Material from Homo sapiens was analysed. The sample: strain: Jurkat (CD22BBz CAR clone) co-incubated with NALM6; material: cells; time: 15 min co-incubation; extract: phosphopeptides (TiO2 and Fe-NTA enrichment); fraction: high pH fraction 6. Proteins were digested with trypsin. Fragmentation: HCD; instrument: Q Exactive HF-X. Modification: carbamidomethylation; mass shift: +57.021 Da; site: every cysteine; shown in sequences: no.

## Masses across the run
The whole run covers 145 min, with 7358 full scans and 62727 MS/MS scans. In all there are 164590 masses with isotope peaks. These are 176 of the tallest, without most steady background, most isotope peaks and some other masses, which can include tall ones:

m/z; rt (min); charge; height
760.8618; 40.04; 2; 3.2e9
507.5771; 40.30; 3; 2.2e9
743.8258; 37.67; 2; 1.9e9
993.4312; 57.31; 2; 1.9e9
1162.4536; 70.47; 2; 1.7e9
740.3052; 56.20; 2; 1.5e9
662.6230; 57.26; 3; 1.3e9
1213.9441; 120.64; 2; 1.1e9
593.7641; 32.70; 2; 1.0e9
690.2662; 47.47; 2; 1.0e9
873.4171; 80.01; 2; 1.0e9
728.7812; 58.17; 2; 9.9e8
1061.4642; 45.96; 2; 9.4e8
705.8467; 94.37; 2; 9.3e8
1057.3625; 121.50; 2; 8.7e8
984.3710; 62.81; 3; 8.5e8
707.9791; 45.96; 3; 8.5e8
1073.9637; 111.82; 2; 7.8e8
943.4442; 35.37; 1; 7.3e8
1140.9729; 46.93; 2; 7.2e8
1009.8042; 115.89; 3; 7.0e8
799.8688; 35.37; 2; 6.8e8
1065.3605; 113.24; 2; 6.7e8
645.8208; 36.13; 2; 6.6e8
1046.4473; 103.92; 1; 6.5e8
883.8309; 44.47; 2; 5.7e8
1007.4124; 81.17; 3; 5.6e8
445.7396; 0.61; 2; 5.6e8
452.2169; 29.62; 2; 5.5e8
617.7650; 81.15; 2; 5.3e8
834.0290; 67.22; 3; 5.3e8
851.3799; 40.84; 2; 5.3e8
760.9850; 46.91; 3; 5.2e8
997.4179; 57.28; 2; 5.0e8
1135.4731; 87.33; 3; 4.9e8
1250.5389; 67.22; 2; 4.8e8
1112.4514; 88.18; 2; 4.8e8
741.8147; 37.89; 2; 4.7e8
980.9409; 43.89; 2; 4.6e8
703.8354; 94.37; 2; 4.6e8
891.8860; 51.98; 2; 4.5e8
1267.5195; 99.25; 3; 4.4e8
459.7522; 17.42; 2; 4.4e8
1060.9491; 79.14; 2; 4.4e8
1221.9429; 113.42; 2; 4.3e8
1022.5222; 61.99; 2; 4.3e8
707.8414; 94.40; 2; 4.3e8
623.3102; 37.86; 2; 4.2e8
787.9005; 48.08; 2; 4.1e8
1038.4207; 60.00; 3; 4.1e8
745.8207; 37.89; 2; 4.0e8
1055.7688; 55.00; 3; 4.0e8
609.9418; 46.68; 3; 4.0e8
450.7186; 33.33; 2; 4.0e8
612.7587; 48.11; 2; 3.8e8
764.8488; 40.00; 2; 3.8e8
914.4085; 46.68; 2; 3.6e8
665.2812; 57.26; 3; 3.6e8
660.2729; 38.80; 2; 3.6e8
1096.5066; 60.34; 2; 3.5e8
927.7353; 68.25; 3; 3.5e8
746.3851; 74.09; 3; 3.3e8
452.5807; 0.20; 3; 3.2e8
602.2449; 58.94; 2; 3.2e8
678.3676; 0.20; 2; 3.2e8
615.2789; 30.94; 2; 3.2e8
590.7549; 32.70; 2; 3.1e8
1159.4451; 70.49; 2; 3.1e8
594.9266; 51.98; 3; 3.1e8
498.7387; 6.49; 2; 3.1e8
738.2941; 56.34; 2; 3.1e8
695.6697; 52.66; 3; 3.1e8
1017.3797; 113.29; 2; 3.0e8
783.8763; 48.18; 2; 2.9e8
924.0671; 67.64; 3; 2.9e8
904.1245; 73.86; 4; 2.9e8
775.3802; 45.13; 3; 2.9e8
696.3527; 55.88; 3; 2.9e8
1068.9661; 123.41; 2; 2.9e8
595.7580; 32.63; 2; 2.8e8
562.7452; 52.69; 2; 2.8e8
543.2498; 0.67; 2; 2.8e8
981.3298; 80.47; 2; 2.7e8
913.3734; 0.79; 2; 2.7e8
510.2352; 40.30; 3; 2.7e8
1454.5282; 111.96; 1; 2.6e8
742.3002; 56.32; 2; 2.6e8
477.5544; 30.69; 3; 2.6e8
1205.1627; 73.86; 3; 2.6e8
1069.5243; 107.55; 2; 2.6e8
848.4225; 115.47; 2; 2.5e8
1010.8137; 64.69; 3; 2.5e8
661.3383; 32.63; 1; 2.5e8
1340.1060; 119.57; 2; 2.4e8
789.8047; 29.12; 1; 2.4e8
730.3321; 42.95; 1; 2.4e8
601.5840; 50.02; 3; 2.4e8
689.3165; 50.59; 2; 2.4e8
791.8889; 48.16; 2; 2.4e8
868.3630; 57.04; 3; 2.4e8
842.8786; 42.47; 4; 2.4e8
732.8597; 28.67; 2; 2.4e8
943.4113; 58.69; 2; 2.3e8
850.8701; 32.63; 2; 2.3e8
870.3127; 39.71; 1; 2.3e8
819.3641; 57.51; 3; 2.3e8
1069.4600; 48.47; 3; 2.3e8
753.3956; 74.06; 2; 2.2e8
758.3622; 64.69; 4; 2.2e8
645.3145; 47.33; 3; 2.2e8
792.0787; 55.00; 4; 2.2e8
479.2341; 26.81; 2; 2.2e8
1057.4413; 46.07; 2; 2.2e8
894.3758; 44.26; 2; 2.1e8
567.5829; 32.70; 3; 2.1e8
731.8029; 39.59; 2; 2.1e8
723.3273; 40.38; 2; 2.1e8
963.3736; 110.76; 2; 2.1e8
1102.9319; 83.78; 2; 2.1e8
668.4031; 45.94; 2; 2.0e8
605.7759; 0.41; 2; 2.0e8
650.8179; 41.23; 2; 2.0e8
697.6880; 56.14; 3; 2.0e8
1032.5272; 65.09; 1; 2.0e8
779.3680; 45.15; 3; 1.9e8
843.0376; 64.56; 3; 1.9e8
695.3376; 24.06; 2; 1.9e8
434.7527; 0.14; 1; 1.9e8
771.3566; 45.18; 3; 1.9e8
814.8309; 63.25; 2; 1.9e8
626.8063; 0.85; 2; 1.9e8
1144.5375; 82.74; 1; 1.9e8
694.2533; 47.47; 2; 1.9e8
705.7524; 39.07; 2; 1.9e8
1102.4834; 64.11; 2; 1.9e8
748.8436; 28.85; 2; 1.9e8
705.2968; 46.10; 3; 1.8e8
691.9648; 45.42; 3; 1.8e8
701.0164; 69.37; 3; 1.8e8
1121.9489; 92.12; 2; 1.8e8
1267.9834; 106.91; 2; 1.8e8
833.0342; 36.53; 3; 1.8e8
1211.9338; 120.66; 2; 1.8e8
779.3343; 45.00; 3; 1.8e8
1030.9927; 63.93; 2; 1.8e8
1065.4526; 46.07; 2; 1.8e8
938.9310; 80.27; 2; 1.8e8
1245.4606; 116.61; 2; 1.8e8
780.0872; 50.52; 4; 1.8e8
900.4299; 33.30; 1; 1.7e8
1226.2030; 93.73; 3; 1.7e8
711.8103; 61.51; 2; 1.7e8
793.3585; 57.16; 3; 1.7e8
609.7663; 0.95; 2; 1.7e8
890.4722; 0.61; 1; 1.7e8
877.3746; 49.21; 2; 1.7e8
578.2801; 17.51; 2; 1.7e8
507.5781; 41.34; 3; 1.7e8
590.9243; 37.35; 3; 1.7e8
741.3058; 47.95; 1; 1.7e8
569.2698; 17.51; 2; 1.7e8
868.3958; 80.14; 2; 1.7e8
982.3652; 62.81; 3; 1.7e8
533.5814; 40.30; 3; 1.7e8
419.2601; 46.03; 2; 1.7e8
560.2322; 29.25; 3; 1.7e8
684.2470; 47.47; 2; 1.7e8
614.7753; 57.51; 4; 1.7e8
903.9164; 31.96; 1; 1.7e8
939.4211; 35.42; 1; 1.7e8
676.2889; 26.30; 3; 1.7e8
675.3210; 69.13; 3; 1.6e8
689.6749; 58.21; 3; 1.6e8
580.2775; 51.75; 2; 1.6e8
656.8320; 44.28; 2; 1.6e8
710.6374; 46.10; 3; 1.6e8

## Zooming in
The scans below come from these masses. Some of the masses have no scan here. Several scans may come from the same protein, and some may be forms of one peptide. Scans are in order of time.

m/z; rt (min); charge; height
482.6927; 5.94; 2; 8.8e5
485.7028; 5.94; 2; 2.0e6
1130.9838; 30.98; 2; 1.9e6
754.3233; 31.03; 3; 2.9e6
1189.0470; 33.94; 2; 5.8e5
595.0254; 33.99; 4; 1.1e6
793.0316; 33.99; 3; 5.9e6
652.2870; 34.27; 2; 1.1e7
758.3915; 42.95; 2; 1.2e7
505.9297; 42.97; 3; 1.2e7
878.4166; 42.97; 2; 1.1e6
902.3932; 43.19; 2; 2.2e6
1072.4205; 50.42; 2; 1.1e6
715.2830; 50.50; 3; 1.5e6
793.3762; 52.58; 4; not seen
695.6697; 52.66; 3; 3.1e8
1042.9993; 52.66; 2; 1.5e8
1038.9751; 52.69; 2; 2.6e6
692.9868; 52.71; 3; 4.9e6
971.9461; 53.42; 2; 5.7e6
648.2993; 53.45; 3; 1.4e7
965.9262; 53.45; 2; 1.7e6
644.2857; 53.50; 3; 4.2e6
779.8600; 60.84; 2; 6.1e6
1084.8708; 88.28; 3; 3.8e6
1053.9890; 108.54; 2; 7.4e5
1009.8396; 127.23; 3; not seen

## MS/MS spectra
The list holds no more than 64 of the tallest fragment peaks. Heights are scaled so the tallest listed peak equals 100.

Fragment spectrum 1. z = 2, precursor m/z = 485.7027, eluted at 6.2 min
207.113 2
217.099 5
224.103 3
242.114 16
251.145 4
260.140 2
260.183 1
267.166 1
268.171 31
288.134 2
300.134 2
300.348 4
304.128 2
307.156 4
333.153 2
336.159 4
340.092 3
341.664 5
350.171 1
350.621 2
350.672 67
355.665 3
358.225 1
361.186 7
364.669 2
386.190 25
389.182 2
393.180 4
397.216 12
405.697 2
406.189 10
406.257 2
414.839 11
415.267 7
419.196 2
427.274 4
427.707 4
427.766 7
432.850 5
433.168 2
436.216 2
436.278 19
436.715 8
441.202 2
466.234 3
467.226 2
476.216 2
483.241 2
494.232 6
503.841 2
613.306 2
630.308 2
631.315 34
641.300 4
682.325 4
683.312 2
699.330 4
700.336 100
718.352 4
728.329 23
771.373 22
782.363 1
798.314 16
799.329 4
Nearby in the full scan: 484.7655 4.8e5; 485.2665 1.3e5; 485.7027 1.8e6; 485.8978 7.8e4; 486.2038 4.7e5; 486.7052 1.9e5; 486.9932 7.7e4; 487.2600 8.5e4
Peaks accounted for:
y2 +SR(+6.02): 268.171
y3 +E: 397.216
y5 +FS: 631.315
y6 +S(+79.97): 798.314
b3 +TAS(+79.97): 340.092
y2-NH3: 251.145
y4-H2O: 466.234
y5-H2O: 613.306
y5-H2O(2+): 307.156
y6-H3PO4: 700.336
y6-H3PO4(2+): 350.672
y7-H3PO4: 771.373
y7-H3PO4(2+): 386.190
b3-H3PO4: 242.114
b4-H3PO4: 389.182
b5-H3PO4: 476.216
p-H3PO4(2+): 436.715
Suggested sequence: TAS(+79.97)FSESR(+6.02) [confident]

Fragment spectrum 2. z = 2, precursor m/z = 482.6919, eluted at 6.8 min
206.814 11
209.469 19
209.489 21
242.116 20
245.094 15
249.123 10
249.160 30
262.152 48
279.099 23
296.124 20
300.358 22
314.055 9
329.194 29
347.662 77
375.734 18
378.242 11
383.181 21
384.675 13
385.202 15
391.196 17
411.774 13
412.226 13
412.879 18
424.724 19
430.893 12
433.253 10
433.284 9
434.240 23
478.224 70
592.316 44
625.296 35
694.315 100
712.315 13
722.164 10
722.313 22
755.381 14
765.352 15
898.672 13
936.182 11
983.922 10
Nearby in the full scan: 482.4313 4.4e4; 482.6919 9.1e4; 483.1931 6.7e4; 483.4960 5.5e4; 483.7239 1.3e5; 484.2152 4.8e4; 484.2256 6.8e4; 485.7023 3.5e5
Against scan 1, this peptide measures about 6.02 Da lighter. Shifted by that mass: scan 1's y2 to 262.152, y3 to 391.196, y5 to 625.296.
Peaks accounted for:
y2 +SR: 262.152
y3 +E: 391.196
y4 +S: 478.224
y5 +F: 625.296
y6-H3PO4: 694.315
y6-H3PO4(2+): 347.662
y7-H3PO4: 765.352
y7-H3PO4(2+): 383.181
b3-H3PO4: 242.116
Suggested sequence: TAS(+79.97)FSESR [confident]

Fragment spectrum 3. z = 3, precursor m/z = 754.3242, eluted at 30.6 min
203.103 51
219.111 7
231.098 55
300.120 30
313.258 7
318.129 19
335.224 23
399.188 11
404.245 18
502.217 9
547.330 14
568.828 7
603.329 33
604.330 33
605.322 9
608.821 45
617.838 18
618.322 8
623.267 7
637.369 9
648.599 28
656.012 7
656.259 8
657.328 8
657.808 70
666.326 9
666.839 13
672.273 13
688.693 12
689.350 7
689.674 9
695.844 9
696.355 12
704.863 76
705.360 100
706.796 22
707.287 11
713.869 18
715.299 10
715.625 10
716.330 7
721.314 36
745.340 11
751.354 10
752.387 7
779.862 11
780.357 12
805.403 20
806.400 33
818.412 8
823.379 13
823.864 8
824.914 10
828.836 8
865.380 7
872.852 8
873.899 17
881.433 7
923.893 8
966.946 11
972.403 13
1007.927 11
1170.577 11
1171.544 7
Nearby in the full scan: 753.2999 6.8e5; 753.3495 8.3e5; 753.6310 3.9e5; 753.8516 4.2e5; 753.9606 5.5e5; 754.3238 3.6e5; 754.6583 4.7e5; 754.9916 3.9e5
Peaks accounted for:
y3 +PSK(+4.03): 335.224
y4 +S(+79.97): 502.217
y7 +PSK(+4.03): 818.412
y15(2+): 828.836
y18(2+) +VTS: 972.403
b2 +TE: 231.098
b3 +S: 318.129
y4-H3PO4: 404.245
y11-H3PO4: 1170.577
y14-H3PO4(2+): 751.354
y15-H3PO4(2+): 779.862
y16-H3PO4(2+): 823.379
y17-H3PO4(2+): 873.899
y19-H3PO4(2+): 966.946
b3-H2O: 300.120
b4-H2O: 399.188
a2: 203.103
y15-H3PO4(2+)+i: 780.357
Suggested sequence: TESVTSGPM(+15.99)SPEGS(+79.97)PSK(+4.03)S(+79.97)PSK(+4.03) [likely]; else TESVTSGPM(+15.99)S(+79.97)PEGSPSK(+4.03)S(+79.97)PSK(+4.03) [unlikely]

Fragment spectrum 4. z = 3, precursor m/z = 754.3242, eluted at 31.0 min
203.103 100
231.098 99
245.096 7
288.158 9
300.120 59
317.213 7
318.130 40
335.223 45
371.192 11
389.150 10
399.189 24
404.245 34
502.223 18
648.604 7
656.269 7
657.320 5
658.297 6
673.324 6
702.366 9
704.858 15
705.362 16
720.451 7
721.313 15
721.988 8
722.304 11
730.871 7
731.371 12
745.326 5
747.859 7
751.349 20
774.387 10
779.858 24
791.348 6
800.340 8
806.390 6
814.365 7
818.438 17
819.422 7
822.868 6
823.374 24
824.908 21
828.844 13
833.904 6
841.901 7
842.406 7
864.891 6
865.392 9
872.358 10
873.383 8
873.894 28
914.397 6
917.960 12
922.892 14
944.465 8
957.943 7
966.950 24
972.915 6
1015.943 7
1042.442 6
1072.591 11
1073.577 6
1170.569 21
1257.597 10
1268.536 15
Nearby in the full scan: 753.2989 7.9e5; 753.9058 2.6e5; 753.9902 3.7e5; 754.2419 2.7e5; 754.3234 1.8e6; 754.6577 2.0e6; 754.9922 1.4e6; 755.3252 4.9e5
Peaks accounted for:
y3 +PSK(+4.03): 335.223
y4 +S(+79.97): 502.223
y7 +PSK(+4.03): 818.438
y9 +GS(+79.97): 1042.442
y11 +PE: 1268.536
y14(2+) +PM(+15.99)S: 800.340
y15(2+) +G: 828.844
y16(2+) +S: 872.358
y17(2+) +T: 922.892
y19(2+) +SV: 1015.943
b2 +TE: 231.098
b3 +S: 318.130
y3-H2O: 317.213
y4-H3PO4: 404.245
y7-H3PO4: 720.451
y9-H3PO4: 944.465
y11-H3PO4: 1170.569
y12-H3PO4: 1257.597
y14-H3PO4(2+): 751.349
y15-H3PO4(2+): 779.858
y16-H3PO4(2+): 823.374
y17-H3PO4(2+): 873.894
y19-H3PO4(2+): 966.950
b3-H2O: 300.120
b4-H2O: 399.189
a2: 203.103
internal PM(+15.99): 245.096
internal SVT: 288.158
internal SGPM(+15.99): 389.150
Suggested sequence: TESVTSGPM(+15.99)SPEGS(+79.97)PSK(+4.03)S(+79.97)PSK(+4.03) [confident]

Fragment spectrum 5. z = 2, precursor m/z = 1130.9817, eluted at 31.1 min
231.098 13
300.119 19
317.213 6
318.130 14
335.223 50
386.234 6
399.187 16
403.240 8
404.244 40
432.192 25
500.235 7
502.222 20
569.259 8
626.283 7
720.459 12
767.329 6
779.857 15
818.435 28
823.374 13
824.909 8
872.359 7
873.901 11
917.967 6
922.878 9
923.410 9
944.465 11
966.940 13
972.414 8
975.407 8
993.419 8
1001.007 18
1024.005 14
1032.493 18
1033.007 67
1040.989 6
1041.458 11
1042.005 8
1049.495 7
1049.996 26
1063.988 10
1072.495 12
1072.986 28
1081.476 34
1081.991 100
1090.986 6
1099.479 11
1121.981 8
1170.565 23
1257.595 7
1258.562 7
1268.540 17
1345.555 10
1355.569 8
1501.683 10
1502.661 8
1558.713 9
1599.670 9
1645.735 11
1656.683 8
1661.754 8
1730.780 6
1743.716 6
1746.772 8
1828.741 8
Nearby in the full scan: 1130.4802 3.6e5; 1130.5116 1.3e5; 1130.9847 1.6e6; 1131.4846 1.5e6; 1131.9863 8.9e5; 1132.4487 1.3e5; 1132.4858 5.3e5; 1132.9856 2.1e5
Same neutral mass as scan 4, in a different charge state and at about the same time. Shared peaks include that scan's b2, b3, y3, y4, y7, y11, y16(2+) and y17(2+).
Peaks accounted for:
y3 +PSK(+4.03): 335.223
y4 +S(+79.97): 502.222
y7 +PSK(+4.03): 818.435
y11: 1268.540
y12 +S: 1355.569
y14 +PM(+15.99): 1599.670
y15 +G: 1656.683
y16 +S: 1743.716
y16(2+): 872.359
y17(2+) +T: 922.878
y18(2+) +V: 972.414
b2 +TE: 231.098
b3 +S: 318.130
b10: 993.419
y3-H2O: 317.213
y4-H3PO4: 404.244
y7-H3PO4: 720.459
y9-H3PO4: 944.465
y11-H3PO4: 1170.565
y12-H3PO4: 1257.595
y14-H3PO4: 1501.683
y15-H3PO4: 1558.713
y15-H3PO4(2+): 779.857
y16-H3PO4: 1645.735
y16-H3PO4(2+): 823.374
y17-H3PO4: 1746.772
y17-H3PO4(2+): 873.901
y19-H3PO4(2+): 966.940
b3-H2O: 300.119
b4-H2O: 399.187
b5-H2O: 500.235
b10-H2O: 975.407
b14-H3PO4: 1345.555
b17-H3PO4: 1661.754
b18-H3PO4: 1828.741
p-H3PO4(2+): 1081.991
p-H2O(2+): 1121.981
Suggested sequence: TESVTSGPM(+15.99)SPEGS(+79.97)PSK(+4.03)S(+79.97)PSK(+4.03) [confident]

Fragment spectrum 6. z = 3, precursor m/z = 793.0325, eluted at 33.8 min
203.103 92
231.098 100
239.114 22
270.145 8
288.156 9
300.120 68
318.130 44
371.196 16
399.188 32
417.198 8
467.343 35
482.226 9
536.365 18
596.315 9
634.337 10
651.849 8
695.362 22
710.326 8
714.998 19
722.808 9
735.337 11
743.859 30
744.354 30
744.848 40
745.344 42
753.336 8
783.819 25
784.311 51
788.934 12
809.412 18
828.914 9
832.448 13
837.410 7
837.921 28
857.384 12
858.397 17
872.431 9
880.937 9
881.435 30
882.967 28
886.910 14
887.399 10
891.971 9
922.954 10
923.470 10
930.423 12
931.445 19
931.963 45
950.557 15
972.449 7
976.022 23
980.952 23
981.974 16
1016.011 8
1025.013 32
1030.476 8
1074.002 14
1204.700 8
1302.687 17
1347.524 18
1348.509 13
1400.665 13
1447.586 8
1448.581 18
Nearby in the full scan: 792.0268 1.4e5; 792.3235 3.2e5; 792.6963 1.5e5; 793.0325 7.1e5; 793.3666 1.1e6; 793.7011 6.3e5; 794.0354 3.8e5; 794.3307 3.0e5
Compared with scan 4, the neutral mass is about 116.12 Da heavier. The peaks in common include scan 4's b2 and b3. Shifted by that mass, divided by the ion's charge: that scan's y14(2+) to 858.397 (y15(2+) here), y15(2+) to 886.910 (y16(2+) here), y16(2+) to 930.423 (y17(2+) here), y17(2+) to 980.952 (y18(2+) here), y19(2+) to 1074.002 (y20(2+) here).
Peaks accounted for:
y4: 467.343
y5 +S(+79.97): 634.337
y8 +PSK(+4.03): 950.557
y12: 1400.665
y13(2+) +S: 744.354
y15(2+) +PM: 858.397
y16(2+) +G: 886.910
y17(2+) +S: 930.423
y18(2+) +T: 980.952
y19(2+) +V: 1030.476
y20(2+) +S: 1074.002
b2 +TE: 231.098
b3 +S: 318.130
b4 +V: 417.198
y5-H3PO4: 536.365
y12-H3PO4: 1302.687
y12-H3PO4(2+): 651.849
y13-H3PO4(2+): 695.362
y13-H2O(2+): 735.337
y15-H3PO4(2+): 809.412
y16-H3PO4(2+): 837.921
y17-H3PO4(2+): 881.435
y18-H3PO4(2+): 931.963
y18-NH3(2+): 972.449
y20-H3PO4(2+): 1025.013
b3-H2O: 300.120
b4-H2O: 399.188
a2: 203.103
internal SVT-H2O: 270.145
internal SVT: 288.156
Suggested sequence: TESVTSGPMSPEGS(+79.97)PSK(+4.03)S(+79.97)PSK(+4.03)K(+4.03) [probable]

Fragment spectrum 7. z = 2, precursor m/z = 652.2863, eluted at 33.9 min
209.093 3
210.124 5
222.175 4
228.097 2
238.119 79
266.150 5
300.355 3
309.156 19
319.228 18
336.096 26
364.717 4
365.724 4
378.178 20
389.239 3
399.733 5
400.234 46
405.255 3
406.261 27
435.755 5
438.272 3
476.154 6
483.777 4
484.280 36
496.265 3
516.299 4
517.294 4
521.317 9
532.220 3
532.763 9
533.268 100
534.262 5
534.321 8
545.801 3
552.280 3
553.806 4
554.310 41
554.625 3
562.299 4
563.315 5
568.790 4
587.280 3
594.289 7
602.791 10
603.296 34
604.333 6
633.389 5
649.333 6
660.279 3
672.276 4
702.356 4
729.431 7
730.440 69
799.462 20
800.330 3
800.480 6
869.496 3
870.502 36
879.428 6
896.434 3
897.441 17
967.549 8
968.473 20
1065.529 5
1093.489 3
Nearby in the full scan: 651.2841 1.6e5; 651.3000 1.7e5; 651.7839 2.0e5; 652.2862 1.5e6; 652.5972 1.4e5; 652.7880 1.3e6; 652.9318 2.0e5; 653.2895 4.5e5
Peaks accounted for:
y2 +AK(+4.03): 222.175
y3 +P: 319.228
y4 +S: 406.261
y5 +Q: 534.321
y6 +V: 633.389
y7 +P: 730.440
y7(2+): 365.724
y8 +S(+79.97): 897.441
y9 +A: 968.473
y10 +P: 1065.529
y10(2+): 533.268
y11(2+) +A: 568.790
b3 +S(+79.97)AP: 336.096
y5-NH3: 517.294
y8-H3PO4: 799.462
y8-H2O: 879.428
y8-H3PO4(2+): 400.234
y9-H3PO4: 870.502
y9-H3PO4(2+): 435.755
y10-H3PO4: 967.549
y10-H3PO4(2+): 484.280
b3-H3PO4: 238.119
b4-H3PO4: 309.156
b5-H3PO4: 476.154
b7-H3PO4: 672.276
b8-H3PO4: 800.330
p-H3PO4(2+): 603.296
internal PAS(+79.97)PV: 532.220
internal PAS(+79.97)PVQ: 660.279
Suggested sequence: S(+79.97)APAS(+79.97)PVQSPAK(+4.03) [confident]

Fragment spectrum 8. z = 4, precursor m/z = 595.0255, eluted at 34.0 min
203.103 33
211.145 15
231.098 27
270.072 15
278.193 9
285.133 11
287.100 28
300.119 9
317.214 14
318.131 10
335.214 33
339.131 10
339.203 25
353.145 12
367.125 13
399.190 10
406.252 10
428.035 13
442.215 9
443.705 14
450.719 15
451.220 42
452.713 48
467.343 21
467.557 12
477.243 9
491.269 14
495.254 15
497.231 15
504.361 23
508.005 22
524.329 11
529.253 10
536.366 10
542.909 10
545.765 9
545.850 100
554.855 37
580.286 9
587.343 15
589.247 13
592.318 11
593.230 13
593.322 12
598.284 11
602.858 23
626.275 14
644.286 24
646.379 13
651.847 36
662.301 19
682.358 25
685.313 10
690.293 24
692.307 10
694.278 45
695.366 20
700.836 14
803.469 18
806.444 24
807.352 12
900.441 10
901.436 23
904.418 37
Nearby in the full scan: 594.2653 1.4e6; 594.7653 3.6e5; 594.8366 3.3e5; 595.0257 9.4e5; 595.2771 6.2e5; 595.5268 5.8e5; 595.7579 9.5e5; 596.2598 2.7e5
Same neutral mass as scan 6, in a different charge state and at about the same time. The peaks in common include that scan's b2, b3 and y4.
Peaks accounted for:
y4: 467.343
y12(2+): 700.836
y12(3+): 467.557
b2 +TE: 231.098
b3 +S: 318.131
b7: 662.301
y5-H3PO4: 536.366
y12-H3PO4(2+): 651.847
y13-H3PO4(2+): 695.366
b3-H2O: 300.119
b4-H2O: 399.190
b7-H2O: 644.286
a2: 203.103
Suggested sequence: TESVTSGPMSPEGS(+79.97)PSK(+4.03)S(+79.97)PSK(+4.03)K(+4.03) [possible]; else TESVTSGPMSPEGSPS(+79.97)K(+4.03)S(+79.97)PSK(+4.03)K(+4.03) [unlikely]; else TESVTSGPMSPEGS(+79.97)PS(+79.97)K(+4.03)SPSK(+4.03)K(+4.03) [unlikely]

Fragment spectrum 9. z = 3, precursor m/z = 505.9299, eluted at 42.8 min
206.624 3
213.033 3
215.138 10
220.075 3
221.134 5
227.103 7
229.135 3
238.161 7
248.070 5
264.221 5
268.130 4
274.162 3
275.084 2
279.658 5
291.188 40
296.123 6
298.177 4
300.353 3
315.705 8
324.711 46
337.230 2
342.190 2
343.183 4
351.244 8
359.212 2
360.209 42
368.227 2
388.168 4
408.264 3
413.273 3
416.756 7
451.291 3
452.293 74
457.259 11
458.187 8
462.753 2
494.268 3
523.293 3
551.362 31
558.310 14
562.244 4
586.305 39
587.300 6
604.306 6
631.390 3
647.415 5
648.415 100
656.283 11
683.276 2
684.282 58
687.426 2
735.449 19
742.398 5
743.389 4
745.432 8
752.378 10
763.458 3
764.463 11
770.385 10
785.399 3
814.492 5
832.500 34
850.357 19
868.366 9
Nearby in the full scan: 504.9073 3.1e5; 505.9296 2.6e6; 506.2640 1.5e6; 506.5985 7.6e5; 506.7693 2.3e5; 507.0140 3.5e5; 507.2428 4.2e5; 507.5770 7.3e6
Peaks accounted for:
y2 +GR(+6.02): 238.161
y3 +L: 351.244
y4 +T: 452.293
y5 +V: 551.362
y6 +P: 648.415
y6(2+): 324.711
y7 +S: 735.449
y7(2+): 368.227
y8 +P: 832.500
y8(2+): 416.756
b2 +R(+6.02)Q: 291.188
b3 +S(+79.97): 458.187
b5 +PE: 684.282
b7 +PS: 868.366
y2-NH3: 221.134
y6-NH3: 631.390
y6-H2O(2+): 315.705
y8-H2O: 814.492
b2-NH3: 274.162
b3-H3PO4: 360.209
b4-H3PO4: 457.259
b4-H3PO4(2+): 229.135
b5-H3PO4: 586.305
b7-H3PO4: 770.385
b7-H2O: 850.357
a5: 656.283
internal TL: 215.138
internal PE: 227.103
internal PVT: 298.177
Suggested sequence: R(+6.02)QS(+79.97)PEPSPVTLGR(+6.02) [confident]

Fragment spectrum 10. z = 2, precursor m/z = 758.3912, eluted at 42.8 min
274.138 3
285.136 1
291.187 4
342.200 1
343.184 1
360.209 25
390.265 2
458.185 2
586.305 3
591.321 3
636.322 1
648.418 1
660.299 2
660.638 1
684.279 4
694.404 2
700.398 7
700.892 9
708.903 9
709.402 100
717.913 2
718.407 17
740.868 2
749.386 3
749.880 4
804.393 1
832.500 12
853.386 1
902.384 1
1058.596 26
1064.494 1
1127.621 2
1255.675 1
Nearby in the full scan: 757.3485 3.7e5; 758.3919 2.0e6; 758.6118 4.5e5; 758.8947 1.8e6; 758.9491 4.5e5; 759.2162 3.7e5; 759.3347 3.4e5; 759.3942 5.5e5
Same neutral mass as scan 9, at another charge and at about the same time. Recurring here: that scan's b2, b3, b5, y6 and y8.
Peaks accounted for:
y6: 648.418
y8 +PS: 832.500
y10 +PE: 1058.596
b2 +R(+6.02)Q: 291.187
b3 +S(+79.97): 458.185
b5 +PE: 684.279
b9: 1064.494
y7-NH3: 718.407
y11-H3PO4: 1127.621
y12-H3PO4: 1255.675
b3-H3PO4: 360.209
b5-H3PO4: 586.305
p-H3PO4(2+): 709.402
p-H2O(2+): 749.386
p-NH3(2+): 749.880
Suggested sequence: R(+6.02)QS(+79.97)PEPSPVTLGR(+6.02) [confident]

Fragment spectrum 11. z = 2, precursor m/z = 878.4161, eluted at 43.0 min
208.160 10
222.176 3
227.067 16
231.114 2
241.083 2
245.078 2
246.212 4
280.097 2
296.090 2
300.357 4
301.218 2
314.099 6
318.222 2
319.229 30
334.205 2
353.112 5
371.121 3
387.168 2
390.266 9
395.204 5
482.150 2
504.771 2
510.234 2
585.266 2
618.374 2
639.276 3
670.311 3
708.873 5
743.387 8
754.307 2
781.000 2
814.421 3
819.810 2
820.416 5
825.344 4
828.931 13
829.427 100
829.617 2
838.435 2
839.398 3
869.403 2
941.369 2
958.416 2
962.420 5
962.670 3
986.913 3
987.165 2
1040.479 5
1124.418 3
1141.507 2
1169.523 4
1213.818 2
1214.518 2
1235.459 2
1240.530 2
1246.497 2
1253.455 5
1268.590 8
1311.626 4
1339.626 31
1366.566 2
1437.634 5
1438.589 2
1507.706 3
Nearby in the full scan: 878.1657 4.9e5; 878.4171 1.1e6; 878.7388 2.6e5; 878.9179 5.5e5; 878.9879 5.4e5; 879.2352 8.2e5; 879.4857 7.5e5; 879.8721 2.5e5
Peaks accounted for:
y2 +AK(+4.03): 222.176
y3 +P: 319.229
y4 +A: 390.266
y6 +EV: 618.374
y13(2+): 708.873
b12: 1366.566
y3-H2O: 301.218
y14-H3PO4(2+): 743.387
b10-H3PO4: 1040.479
b11-H3PO4: 1169.523
b11-H3PO4(2+): 585.266
b12-H3PO4: 1268.590
b13-H3PO4: 1339.626
b13-H3PO4(2+): 670.311
b15-H3PO4: 1507.706
p-H3PO4(2+): 829.427
p-H2O(2+): 869.403
internal DE-H2O: 227.067
internal DE: 245.078
Suggested sequence: TAS(+79.97)FSESR(+6.02)ADEVAPAK(+4.03) [likely]; else T(+79.97)ASFSESR(+6.02)ADEVAPAK(+4.03) [unlikely]; else TASFSES(+79.97)R(+6.02)ADEVAPAK(+4.03) [unlikely]

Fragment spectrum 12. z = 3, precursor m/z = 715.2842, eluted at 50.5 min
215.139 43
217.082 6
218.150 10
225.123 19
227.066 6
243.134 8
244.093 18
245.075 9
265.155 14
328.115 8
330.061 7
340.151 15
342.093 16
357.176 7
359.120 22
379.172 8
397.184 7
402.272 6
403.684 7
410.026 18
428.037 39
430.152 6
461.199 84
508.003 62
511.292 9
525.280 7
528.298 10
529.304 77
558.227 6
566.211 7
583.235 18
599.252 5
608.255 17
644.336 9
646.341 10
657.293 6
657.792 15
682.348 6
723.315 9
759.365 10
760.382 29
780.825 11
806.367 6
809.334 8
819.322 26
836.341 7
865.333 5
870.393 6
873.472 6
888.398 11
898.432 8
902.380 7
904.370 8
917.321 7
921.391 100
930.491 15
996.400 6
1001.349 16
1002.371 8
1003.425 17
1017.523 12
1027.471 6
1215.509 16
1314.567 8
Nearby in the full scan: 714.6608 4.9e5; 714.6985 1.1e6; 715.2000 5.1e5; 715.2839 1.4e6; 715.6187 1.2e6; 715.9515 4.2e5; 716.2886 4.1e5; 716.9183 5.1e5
Peaks accounted for:
y5: 529.304
y5(2+): 265.155
y6 +D: 644.336
y7 +D: 759.365
y8 +E: 888.398
y9 +D: 1003.425
b2 +EL: 243.134
y5-H2O: 511.292
y8-H2O: 870.393
y10-NH3(2+): 558.227
y11-H3PO4: 1215.509
y11-H3PO4(2+): 608.255
y12-H3PO4: 1314.567
y12-H3PO4(2+): 657.792
y13-H3PO4(2+): 723.315
y14-H3PO4(2+): 780.825
b2-H2O: 225.123
b3-H2O: 340.151
b5-H2O: 583.235
a2: 215.139
internal DDP: 328.115
internal LDQ: 357.176
internal DQD: 359.120
internal PGSH: 379.172
Suggested sequence: ELDQDMVT(+79.97)EDEDDPGSHK(+4.03) [confident]

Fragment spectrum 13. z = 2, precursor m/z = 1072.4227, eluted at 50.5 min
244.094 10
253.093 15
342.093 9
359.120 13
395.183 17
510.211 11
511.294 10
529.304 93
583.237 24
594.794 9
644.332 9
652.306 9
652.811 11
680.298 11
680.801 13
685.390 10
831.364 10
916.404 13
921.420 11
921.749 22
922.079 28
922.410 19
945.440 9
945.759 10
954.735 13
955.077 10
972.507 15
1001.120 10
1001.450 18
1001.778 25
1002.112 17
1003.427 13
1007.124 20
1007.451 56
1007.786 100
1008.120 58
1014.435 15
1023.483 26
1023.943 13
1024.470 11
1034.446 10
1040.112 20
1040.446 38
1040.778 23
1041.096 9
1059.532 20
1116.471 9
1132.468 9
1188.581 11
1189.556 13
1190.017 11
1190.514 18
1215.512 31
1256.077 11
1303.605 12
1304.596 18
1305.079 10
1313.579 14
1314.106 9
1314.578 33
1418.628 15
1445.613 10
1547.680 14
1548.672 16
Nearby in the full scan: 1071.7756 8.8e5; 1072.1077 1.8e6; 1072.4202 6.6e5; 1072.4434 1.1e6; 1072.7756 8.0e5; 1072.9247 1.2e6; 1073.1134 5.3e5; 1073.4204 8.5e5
Same neutral mass as scan 12, at another charge and at about the same time. The peaks in common include that scan's y5, y6 and y9.
Peaks accounted for:
y5: 529.304
y6 +D: 644.332
y9 +DED: 1003.427
y10 +E: 1132.468
b7: 831.364
y5-H2O: 511.294
y11-H3PO4: 1215.512
y12-H3PO4: 1314.578
y13-H3PO4: 1445.613
b5-H2O: 583.237
internal DQD: 359.120
Suggested sequence: ELDQDMVT(+79.97)EDEDDPGSHK(+4.03) [probable]

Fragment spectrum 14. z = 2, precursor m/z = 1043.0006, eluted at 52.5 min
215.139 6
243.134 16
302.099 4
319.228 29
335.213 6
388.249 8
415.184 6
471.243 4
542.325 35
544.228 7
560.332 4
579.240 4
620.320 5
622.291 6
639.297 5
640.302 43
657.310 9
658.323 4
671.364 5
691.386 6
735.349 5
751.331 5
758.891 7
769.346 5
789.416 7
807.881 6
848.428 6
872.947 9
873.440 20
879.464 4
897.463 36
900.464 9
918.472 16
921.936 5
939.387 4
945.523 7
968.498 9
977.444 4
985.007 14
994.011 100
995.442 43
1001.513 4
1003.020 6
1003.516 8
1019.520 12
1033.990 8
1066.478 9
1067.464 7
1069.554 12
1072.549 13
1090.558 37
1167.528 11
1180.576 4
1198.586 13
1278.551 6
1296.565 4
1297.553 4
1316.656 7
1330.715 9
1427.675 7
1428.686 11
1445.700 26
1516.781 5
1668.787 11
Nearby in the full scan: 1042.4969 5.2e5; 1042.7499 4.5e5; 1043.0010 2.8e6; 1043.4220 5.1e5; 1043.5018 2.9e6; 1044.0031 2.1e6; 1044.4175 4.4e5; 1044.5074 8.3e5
Peaks accounted for:
y3 +PAK(+4.03): 319.228
y6 +PGS(+79.97): 640.302
y7 +E: 769.346
y9 +PE: 995.442
y10 +A: 1066.478
y11 +T: 1167.528
y12 +E: 1296.565
y13 +K(+4.03): 1428.686
y15(2+) +GE: 807.881
y17(2+) +LD: 921.936
b2 +LE: 243.134
b4 +LD: 471.243
b6 +GE: 657.310
b8 +K(+4.03)E: 918.472
b9 +T: 1019.520
b10 +A: 1090.558
b12 +PE: 1316.656
b13 +E: 1445.700
y4-H3PO4: 388.249
y6-H3PO4: 542.325
y6-H2O: 622.291
y7-H3PO4: 671.364
y7-H2O: 751.331
y9-H3PO4: 897.463
y10-H3PO4: 968.498
y11-H3PO4: 1069.554
y12-H3PO4: 1198.586
y12-H2O: 1278.551
y13-H3PO4: 1330.715
y15-H3PO4: 1516.781
y15-H3PO4(2+): 758.891
y17-H3PO4(2+): 872.947
b6-H2O: 639.297
b8-H2O: 900.464
b9-H2O: 1001.513
b10-H2O: 1072.549
b13-H2O: 1427.675
b16-H3PO4: 1668.787
a2: 215.139
p-H3PO4(2+): 994.011
p-H2O(2+): 1033.990
internal DGE: 302.099
internal ELDG: 415.184
Suggested sequence: LELDGEK(+4.03)ETAPEEPGS(+79.97)PAK(+4.03) [confident]

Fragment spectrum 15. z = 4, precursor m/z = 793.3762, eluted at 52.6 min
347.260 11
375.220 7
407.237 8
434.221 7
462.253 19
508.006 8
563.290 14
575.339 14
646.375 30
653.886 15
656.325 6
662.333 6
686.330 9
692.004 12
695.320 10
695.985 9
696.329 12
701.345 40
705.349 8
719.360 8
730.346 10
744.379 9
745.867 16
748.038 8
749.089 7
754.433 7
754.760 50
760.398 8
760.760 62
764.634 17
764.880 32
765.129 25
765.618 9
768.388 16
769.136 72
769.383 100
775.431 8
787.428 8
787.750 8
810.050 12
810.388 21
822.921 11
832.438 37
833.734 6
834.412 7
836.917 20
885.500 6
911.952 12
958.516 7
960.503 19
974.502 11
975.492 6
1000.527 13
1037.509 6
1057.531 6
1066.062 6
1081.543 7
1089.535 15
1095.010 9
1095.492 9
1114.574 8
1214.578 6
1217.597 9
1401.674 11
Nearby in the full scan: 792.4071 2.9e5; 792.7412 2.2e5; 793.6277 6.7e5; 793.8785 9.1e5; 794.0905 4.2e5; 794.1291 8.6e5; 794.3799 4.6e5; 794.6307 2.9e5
Peaks accounted for:
y3 +GHR(+6.02): 375.220
y4 +S: 462.253
y5 +L: 575.339
y8 +GEA: 832.438
y9 +Q: 960.503
y10 +E: 1089.535
y11 +Q: 1217.597
y13 +PS: 1401.674
y13(2+): 701.345
y17(2+): 911.952
y20(2+) +GGH: 1037.509
y20(3+): 692.004
b4: 434.221
b6 +LV: 646.375
b9-H3PO4: 885.500
Suggested sequence: K(+4.03)GEDLVGS(+79.97)LNGGHANVHPSQEQGEALSGHR(+6.02) [probable]

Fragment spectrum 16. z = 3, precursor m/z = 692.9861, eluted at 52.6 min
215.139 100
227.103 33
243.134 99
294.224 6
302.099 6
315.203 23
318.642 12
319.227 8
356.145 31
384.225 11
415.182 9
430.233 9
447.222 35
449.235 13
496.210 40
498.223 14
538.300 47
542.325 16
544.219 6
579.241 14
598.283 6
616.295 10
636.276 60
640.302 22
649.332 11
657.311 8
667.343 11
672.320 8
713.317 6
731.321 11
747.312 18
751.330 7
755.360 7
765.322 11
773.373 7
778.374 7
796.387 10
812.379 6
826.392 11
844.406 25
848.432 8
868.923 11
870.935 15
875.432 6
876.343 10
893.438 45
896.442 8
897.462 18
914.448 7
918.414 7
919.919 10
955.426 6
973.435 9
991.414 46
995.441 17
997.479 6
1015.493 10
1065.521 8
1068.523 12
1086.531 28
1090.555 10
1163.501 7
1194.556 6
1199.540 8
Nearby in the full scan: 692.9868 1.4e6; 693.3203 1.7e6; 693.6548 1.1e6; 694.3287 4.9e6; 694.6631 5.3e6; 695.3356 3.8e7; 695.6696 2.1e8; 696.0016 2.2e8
Peaks accounted for:
y3 +PAK: 315.203
y6 +PGS(+79.97): 636.276
y6(2+): 318.642
y7 +E: 765.322
y9 +PE: 991.414
y9(2+): 496.210
y11 +TA: 1163.501
b2 +LE: 243.134
b6: 657.311
b8 +KE: 914.448
b9 +T: 1015.493
b10 +A: 1086.531
y4-H3PO4: 384.225
y6-H3PO4: 538.300
y7-H3PO4: 667.343
y7-H2O: 747.312
y8-H3PO4: 796.387
y8-H2O: 876.343
y9-H3PO4: 893.438
y9-H3PO4(2+): 447.222
y11-H3PO4: 1065.521
y12-H3PO4: 1194.556
y16-H3PO4(2+): 812.379
y17-H3PO4(2+): 868.923
y18-H2O(2+): 973.435
b8-H2O: 896.442
b9-H2O: 997.479
b10-H2O: 1068.523
a2: 215.139
internal PE: 227.103
internal DGE: 302.099
internal PEE: 356.145
internal ELDG: 415.182
internal KETA: 430.233
Suggested sequence: LELDGEKETAPEEPGS(+79.97)PAK [confident]

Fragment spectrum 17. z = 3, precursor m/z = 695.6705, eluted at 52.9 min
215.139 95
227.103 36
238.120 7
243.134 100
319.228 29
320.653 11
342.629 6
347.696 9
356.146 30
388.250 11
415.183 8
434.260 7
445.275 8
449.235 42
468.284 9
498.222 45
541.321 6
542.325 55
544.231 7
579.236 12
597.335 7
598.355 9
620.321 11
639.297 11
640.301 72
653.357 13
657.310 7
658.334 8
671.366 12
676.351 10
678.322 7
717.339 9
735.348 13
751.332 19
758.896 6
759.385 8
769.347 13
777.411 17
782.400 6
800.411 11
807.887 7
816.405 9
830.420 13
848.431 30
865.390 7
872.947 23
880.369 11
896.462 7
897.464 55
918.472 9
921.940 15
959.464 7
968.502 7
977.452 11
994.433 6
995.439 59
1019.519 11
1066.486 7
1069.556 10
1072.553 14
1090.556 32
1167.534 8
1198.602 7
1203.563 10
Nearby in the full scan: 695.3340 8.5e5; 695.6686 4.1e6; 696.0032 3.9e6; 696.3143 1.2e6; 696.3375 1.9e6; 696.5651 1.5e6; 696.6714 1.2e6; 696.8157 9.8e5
The same neutral mass as scan 14, at another charge and at about the same time. Recurring here: that scan's y3, y6, y7, y9, y10, y11, y15(2+) and y17(2+).
Peaks accounted for:
y3 +PAK(+4.03): 319.228
y6 +PGS(+79.97): 640.301
y6(2+): 320.653
y7 +E: 769.347
y9 +PE: 995.439
y9(2+): 498.222
y10 +A: 1066.486
y11 +T: 1167.534
y15(2+): 807.887
y16(2+) +D: 865.390
y17(2+) +L: 921.940
b2 +LE: 243.134
b6: 657.310
b8 +K(+4.03)E: 918.472
b9 +T: 1019.519
b10 +A: 1090.556
y4-H3PO4: 388.250
y5-H3PO4: 445.275
y6-H3PO4: 542.325
y7-H3PO4: 671.366
y7-H2O: 751.332
y8-H3PO4: 800.411
y8-H2O: 880.369
y9-H3PO4: 897.464
y9-H3PO4(2+): 449.235
y10-H3PO4: 968.502
y11-H3PO4: 1069.556
y12-H3PO4: 1198.602
y15-H3PO4(2+): 758.896
y16-H3PO4(2+): 816.405
y17-H3PO4(2+): 872.947
y18-H2O(2+): 977.452
b6-H2O: 639.297
b10-H2O: 1072.553
a2: 215.139
internal PE: 227.103
internal PEE: 356.146
internal ELDG: 415.183
Suggested sequence: LELDGEK(+4.03)ETAPEEPGS(+79.97)PAK(+4.03) [confident]

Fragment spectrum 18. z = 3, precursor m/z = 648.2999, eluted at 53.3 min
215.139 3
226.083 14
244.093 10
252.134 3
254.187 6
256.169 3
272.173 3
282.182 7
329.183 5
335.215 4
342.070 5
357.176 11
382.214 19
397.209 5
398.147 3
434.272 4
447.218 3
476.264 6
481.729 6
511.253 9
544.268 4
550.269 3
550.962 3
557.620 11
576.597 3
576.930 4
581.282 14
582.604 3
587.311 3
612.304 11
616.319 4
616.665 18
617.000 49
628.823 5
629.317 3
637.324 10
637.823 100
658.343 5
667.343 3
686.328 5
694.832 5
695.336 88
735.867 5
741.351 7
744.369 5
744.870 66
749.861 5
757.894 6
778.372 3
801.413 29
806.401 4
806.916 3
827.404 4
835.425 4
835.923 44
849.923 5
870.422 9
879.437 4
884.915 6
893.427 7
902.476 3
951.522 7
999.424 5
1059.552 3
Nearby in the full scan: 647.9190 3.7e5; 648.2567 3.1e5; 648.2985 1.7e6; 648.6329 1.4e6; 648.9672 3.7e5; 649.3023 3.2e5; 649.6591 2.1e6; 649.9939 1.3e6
Peaks accounted for:
y4: 382.214
y5 +E: 511.253
y6 +T: 612.304
y7 +E: 741.351
y9 +EE: 999.424
y10(2+) +R(+6.02): 581.282
y11(2+) +I: 637.823
y12(2+) +D: 695.336
y13(2+) +V: 744.870
y14(2+) +L: 801.413
y15(2+) +S(+79.97): 884.915
b3 +SSS(+79.97): 342.070
y11-H2O(2+): 628.823
y12-H2O(2+): 686.328
y13-H2O(2+): 735.867
y15-H3PO4(2+): 835.923
y16-H3PO4(2+): 879.437
b3-H3PO4: 244.093
b4-H3PO4: 357.176
Suggested sequence: SSS(+79.97)LVDIR(+6.02)EEETEGGSR(+6.02) [confident]

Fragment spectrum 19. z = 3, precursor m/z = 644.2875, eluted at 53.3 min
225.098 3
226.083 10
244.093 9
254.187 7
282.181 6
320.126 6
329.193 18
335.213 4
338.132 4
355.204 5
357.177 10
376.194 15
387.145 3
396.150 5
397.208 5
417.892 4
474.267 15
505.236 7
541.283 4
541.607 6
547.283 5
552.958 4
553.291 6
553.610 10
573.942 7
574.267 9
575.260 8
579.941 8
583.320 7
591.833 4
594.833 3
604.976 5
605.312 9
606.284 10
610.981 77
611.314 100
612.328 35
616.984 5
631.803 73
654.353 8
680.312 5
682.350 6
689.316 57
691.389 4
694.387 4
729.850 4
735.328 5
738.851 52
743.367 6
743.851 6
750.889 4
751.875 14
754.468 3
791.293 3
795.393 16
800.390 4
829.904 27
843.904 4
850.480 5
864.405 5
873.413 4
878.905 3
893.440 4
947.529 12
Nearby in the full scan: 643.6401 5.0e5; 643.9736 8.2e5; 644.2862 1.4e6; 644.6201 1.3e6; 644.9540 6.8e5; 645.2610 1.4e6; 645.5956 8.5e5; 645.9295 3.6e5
Relative to scan 18, this peptide measures about 12.04 Da lighter. Moved by the same mass, divided by the ion's charge: that scan's y10(2+) to 575.260, y11(2+) to 631.803, y12(2+) to 689.316, y13(2+) to 738.851, y14(2+) to 795.393.
Peaks accounted for:
y4: 376.194
y5 +E: 505.236
y6 +T: 606.284
y7 +E: 735.328
y10(2+) +REE: 575.260
y11(2+) +I: 631.803
y12(2+) +D: 689.316
y13(2+) +V: 738.851
y14(2+) +L: 795.393
y12-H2O(2+): 680.312
y13-H2O(2+): 729.850
y15-H3PO4(2+): 829.904
y16-H3PO4(2+): 873.413
b3-H3PO4: 244.093
b4-H3PO4: 357.177
Suggested sequence: SSS(+79.97)LVDIREEETEGGSR [probable]

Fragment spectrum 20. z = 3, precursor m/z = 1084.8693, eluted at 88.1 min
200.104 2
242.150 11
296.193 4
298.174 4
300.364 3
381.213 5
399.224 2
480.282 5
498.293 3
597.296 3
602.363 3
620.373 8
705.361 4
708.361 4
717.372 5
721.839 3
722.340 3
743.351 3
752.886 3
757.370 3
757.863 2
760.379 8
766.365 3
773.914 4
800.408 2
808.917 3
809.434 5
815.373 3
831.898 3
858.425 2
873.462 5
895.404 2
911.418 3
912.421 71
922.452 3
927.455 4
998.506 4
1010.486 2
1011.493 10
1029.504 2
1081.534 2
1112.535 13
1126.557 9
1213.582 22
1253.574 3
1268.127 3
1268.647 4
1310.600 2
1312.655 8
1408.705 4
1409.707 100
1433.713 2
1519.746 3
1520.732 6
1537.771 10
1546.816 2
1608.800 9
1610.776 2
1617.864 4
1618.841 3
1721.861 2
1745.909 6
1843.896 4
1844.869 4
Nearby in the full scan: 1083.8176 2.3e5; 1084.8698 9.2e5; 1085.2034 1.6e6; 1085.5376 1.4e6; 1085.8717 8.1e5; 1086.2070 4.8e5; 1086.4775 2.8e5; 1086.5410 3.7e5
Peaks accounted for:
y5: 597.296
y7 +SM: 815.373
y8 +P: 912.421
y9 +V: 1011.493
y10 +T: 1112.535
y11 +T: 1213.582
y12 +V: 1312.655
y13 +P: 1409.707
y13(2+): 705.361
y14 +Q: 1537.771
y15 +A: 1608.800
y16 +L: 1721.861
y24(2+): 1268.127
b2 +LQ: 242.150
b13(2+): 766.365
b15(2+) +LA: 858.425
b16 +Q: 1843.896
b16(2+): 922.452
y8-NH3: 895.404
y14-H2O: 1519.746
y14-NH3: 1520.732
y14-H2O(2+): 760.379
b5-H3PO4: 620.373
b12-H2O(2+): 721.839
b12-NH3(2+): 722.340
b13-H3PO4(2+): 717.372
b14-H3PO4: 1546.816
b14-H3PO4(2+): 773.914
b15-H3PO4: 1617.864
b15-H3PO4(2+): 809.434
b16-H3PO4: 1745.909
b16-H3PO4(2+): 873.462
internal AQ: 200.104
internal YK(+4.03): 296.193
internal PVTT: 399.224
internal PVTTV: 498.293
Suggested sequence: LQYK(+4.03)T(+79.97)PPPSYNSALAQPVTTVPSMGETER(+6.02) [likely]

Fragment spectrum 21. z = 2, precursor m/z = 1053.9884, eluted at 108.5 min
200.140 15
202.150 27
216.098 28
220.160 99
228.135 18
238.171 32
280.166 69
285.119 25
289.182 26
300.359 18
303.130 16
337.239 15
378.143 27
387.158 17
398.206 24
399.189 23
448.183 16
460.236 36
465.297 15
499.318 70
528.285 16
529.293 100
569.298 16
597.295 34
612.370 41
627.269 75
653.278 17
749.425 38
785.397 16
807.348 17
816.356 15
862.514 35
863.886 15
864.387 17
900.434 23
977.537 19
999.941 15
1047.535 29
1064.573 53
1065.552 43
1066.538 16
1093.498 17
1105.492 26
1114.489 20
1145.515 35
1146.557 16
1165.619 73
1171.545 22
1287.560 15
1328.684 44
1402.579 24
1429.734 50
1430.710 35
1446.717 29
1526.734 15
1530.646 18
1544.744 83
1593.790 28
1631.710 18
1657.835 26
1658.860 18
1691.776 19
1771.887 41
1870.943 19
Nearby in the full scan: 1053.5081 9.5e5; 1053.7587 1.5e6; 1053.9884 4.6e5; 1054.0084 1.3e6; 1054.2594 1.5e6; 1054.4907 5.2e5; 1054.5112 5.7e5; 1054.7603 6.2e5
Peaks accounted for:
y5: 627.269
y11: 1145.515
y17: 1691.776
b2 +QS: 216.098
b3 +S: 303.130
y5-H3PO4: 529.293
y11-H3PO4: 1047.535
y16-H3PO4: 1446.717
y17-H3PO4: 1593.790
b3-H2O: 285.119
b4-H2O: 398.206
b4-NH3: 399.189
internal GGI: 228.135
internal IPS(+79.97): 378.143
Suggested sequence: QSSIFGGADVGFSGGIPS(+79.97)PDK(+4.03) [probable]

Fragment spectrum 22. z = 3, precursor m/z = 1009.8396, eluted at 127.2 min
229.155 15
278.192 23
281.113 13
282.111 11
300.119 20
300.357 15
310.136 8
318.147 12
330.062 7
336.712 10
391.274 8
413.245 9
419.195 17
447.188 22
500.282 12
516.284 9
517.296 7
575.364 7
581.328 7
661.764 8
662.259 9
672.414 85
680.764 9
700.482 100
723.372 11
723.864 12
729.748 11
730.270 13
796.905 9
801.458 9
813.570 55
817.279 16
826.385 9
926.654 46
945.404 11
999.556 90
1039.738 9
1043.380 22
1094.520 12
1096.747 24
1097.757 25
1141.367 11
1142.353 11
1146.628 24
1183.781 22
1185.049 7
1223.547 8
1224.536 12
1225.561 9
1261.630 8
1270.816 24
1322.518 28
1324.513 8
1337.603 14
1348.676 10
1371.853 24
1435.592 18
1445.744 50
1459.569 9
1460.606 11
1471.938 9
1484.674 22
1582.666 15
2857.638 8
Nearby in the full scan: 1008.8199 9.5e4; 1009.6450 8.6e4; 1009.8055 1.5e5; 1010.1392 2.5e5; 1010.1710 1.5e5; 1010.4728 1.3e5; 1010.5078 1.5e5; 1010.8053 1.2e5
Peaks accounted for:
y2 +PR(+6.02): 278.192
y3 +L: 391.274
y6 +PVL: 700.482
y7 +L: 813.570
y8 +L: 926.654
y9 +L: 1039.738
y10 +G: 1096.747
y11 +S: 1183.781
y12 +S: 1270.816
y13 +T: 1371.853
b9: 1141.367
b12(2+) +PGY: 729.748
b7-H3PO4: 817.279
b9-H3PO4: 1043.380
b12-H3PO4(2+): 680.764
b13-H3PO4: 1459.569
internal PGY: 318.147
internal EPGY: 447.188
internal PGYVV: 516.284
y10+i: 1097.757
Suggested sequence: S(+79.97)DSR(+6.02)SES(+79.97)PEPGYVVTSSGLLLPVLLPR(+6.02) [possible]; else SDSR(+6.02)S(+79.97)ES(+79.97)PEPGYVVTSSGLLLPVLLPR(+6.02) [unlikely]; else SDS(+79.97)R(+6.02)SES(+79.97)PEPGYVVTSSGLLLPVLLPR(+6.02) [unlikely]; else S(+79.97)DSR(+6.02)S(+79.97)ESPEPGYVVTSSGLLLPVLLPR(+6.02) [unlikely]

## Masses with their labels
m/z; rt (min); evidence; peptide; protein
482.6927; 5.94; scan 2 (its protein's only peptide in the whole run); TAS(+79.97)FSESR; ACLY (rests on one peptide)
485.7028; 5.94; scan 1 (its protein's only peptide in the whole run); TAS(+79.97)FSESR(+6.02); ACLY (rests on one peptide)
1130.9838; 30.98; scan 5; TESVTSGPM(+15.99)SPEGS(+79.97)PSK(+4.03)S(+79.97)PSK(+4.03); ADD2
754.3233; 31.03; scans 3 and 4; TESVTSGPM(+15.99)SPEGS(+79.97)PSK(+4.03)S(+79.97)PSK(+4.03); ADD2
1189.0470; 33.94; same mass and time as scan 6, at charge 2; TESVTSGPMSPEGS(+79.97)PSK(+4.03)S(+79.97)PSK(+4.03)K(+4.03); ADD2
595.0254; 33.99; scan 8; TESVTSGPMSPEGS(+79.97)PSK(+4.03)S(+79.97)PSK(+4.03)K(+4.03) (site uncertain); ADD2
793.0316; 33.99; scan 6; TESVTSGPMSPEGS(+79.97)PSK(+4.03)S(+79.97)PSK(+4.03)K(+4.03); ADD2
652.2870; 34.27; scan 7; S(+79.97)APAS(+79.97)PVQSPAK(+4.03); ADD2
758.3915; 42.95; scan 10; R(+6.02)QS(+79.97)PEPSPVTLGR(+6.02); BAZ1A
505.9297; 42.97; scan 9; R(+6.02)QS(+79.97)PEPSPVTLGR(+6.02); BAZ1A
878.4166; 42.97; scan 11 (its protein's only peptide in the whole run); TAS(+79.97)FSESR(+6.02)ADEVAPAK(+4.03) (site uncertain); ACLY (rests on one peptide)
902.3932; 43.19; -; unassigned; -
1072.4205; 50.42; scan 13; ELDQDMVT(+79.97)EDEDDPGSHK(+4.03); BAZ1A
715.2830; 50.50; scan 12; ELDQDMVT(+79.97)EDEDDPGSHK(+4.03); BAZ1A
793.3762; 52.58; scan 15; K(+4.03)GEDLVGS(+79.97)LNGGHANVHPSQEQGEALSGHR(+6.02); UVRAG
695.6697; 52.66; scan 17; LELDGEK(+4.03)ETAPEEPGS(+79.97)PAK(+4.03); ADD2
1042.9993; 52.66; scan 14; LELDGEK(+4.03)ETAPEEPGS(+79.97)PAK(+4.03); ADD2
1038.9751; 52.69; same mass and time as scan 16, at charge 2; LELDGEKETAPEEPGS(+79.97)PAK; ADD2
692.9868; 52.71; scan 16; LELDGEKETAPEEPGS(+79.97)PAK; ADD2
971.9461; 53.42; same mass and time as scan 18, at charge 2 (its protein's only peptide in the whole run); SSS(+79.97)LVDIR(+6.02)EEETEGGSR(+6.02); ALS2 (rests on one peptide)
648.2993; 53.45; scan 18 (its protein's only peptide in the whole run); SSS(+79.97)LVDIR(+6.02)EEETEGGSR(+6.02); ALS2 (rests on one peptide)
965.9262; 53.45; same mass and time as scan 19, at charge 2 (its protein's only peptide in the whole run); SSS(+79.97)LVDIREEETEGGSR; ALS2 (rests on one peptide)
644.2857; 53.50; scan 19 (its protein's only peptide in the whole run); SSS(+79.97)LVDIREEETEGGSR; ALS2 (rests on one peptide)
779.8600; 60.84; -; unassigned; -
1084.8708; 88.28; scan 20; LQYK(+4.03)T(+79.97)PPPSYNSALAQPVTTVPSMGETER(+6.02) (uncertain); UVRAG, if the peptide is right
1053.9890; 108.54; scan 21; QSSIFGGADVGFSGGIPS(+79.97)PDK(+4.03); UVRAG
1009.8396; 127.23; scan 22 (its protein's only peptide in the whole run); S(+79.97)DSR(+6.02)SES(+79.97)PEPGYVVTSSGLLLPVLLPR(+6.02) (site uncertain); ALS2 (rests on one peptide)

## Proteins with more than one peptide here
- Scans 1, 2 and 11: 2 peptides of ATP-citrate synthase (ACLY, P53396). These scans cover residues 453-468 of its 1101 residues.
- Scans 3, 4, 5, 6, 7, 8, 14, 16 and 17: 4 peptides of Beta-adducin (ADD2, P35612). These scans cover residues 577-607 and 684-705 of its 726 residues.
- Scans 9, 10, 12 and 13: 2 peptides of Bromodomain adjacent to zinc finger domain protein 1A (BAZ1A, Q9NRL2). These scans cover residues 724-741 and 1411-1423 of its 1556 residues.
- Scans 15 and 21: 2 peptides of UV radiation resistance-associated gene protein (UVRAG, Q9P2Y5). These scans cover residues 481-501 and 564-593 of its 699 residues. Scan 20 may belong here too.
- Scans 18, 19 and 22: 2 peptides of Alsin (ALS2, Q96Q42). These scans cover residues 464-480 and 1458-1484 of its 1657 residues.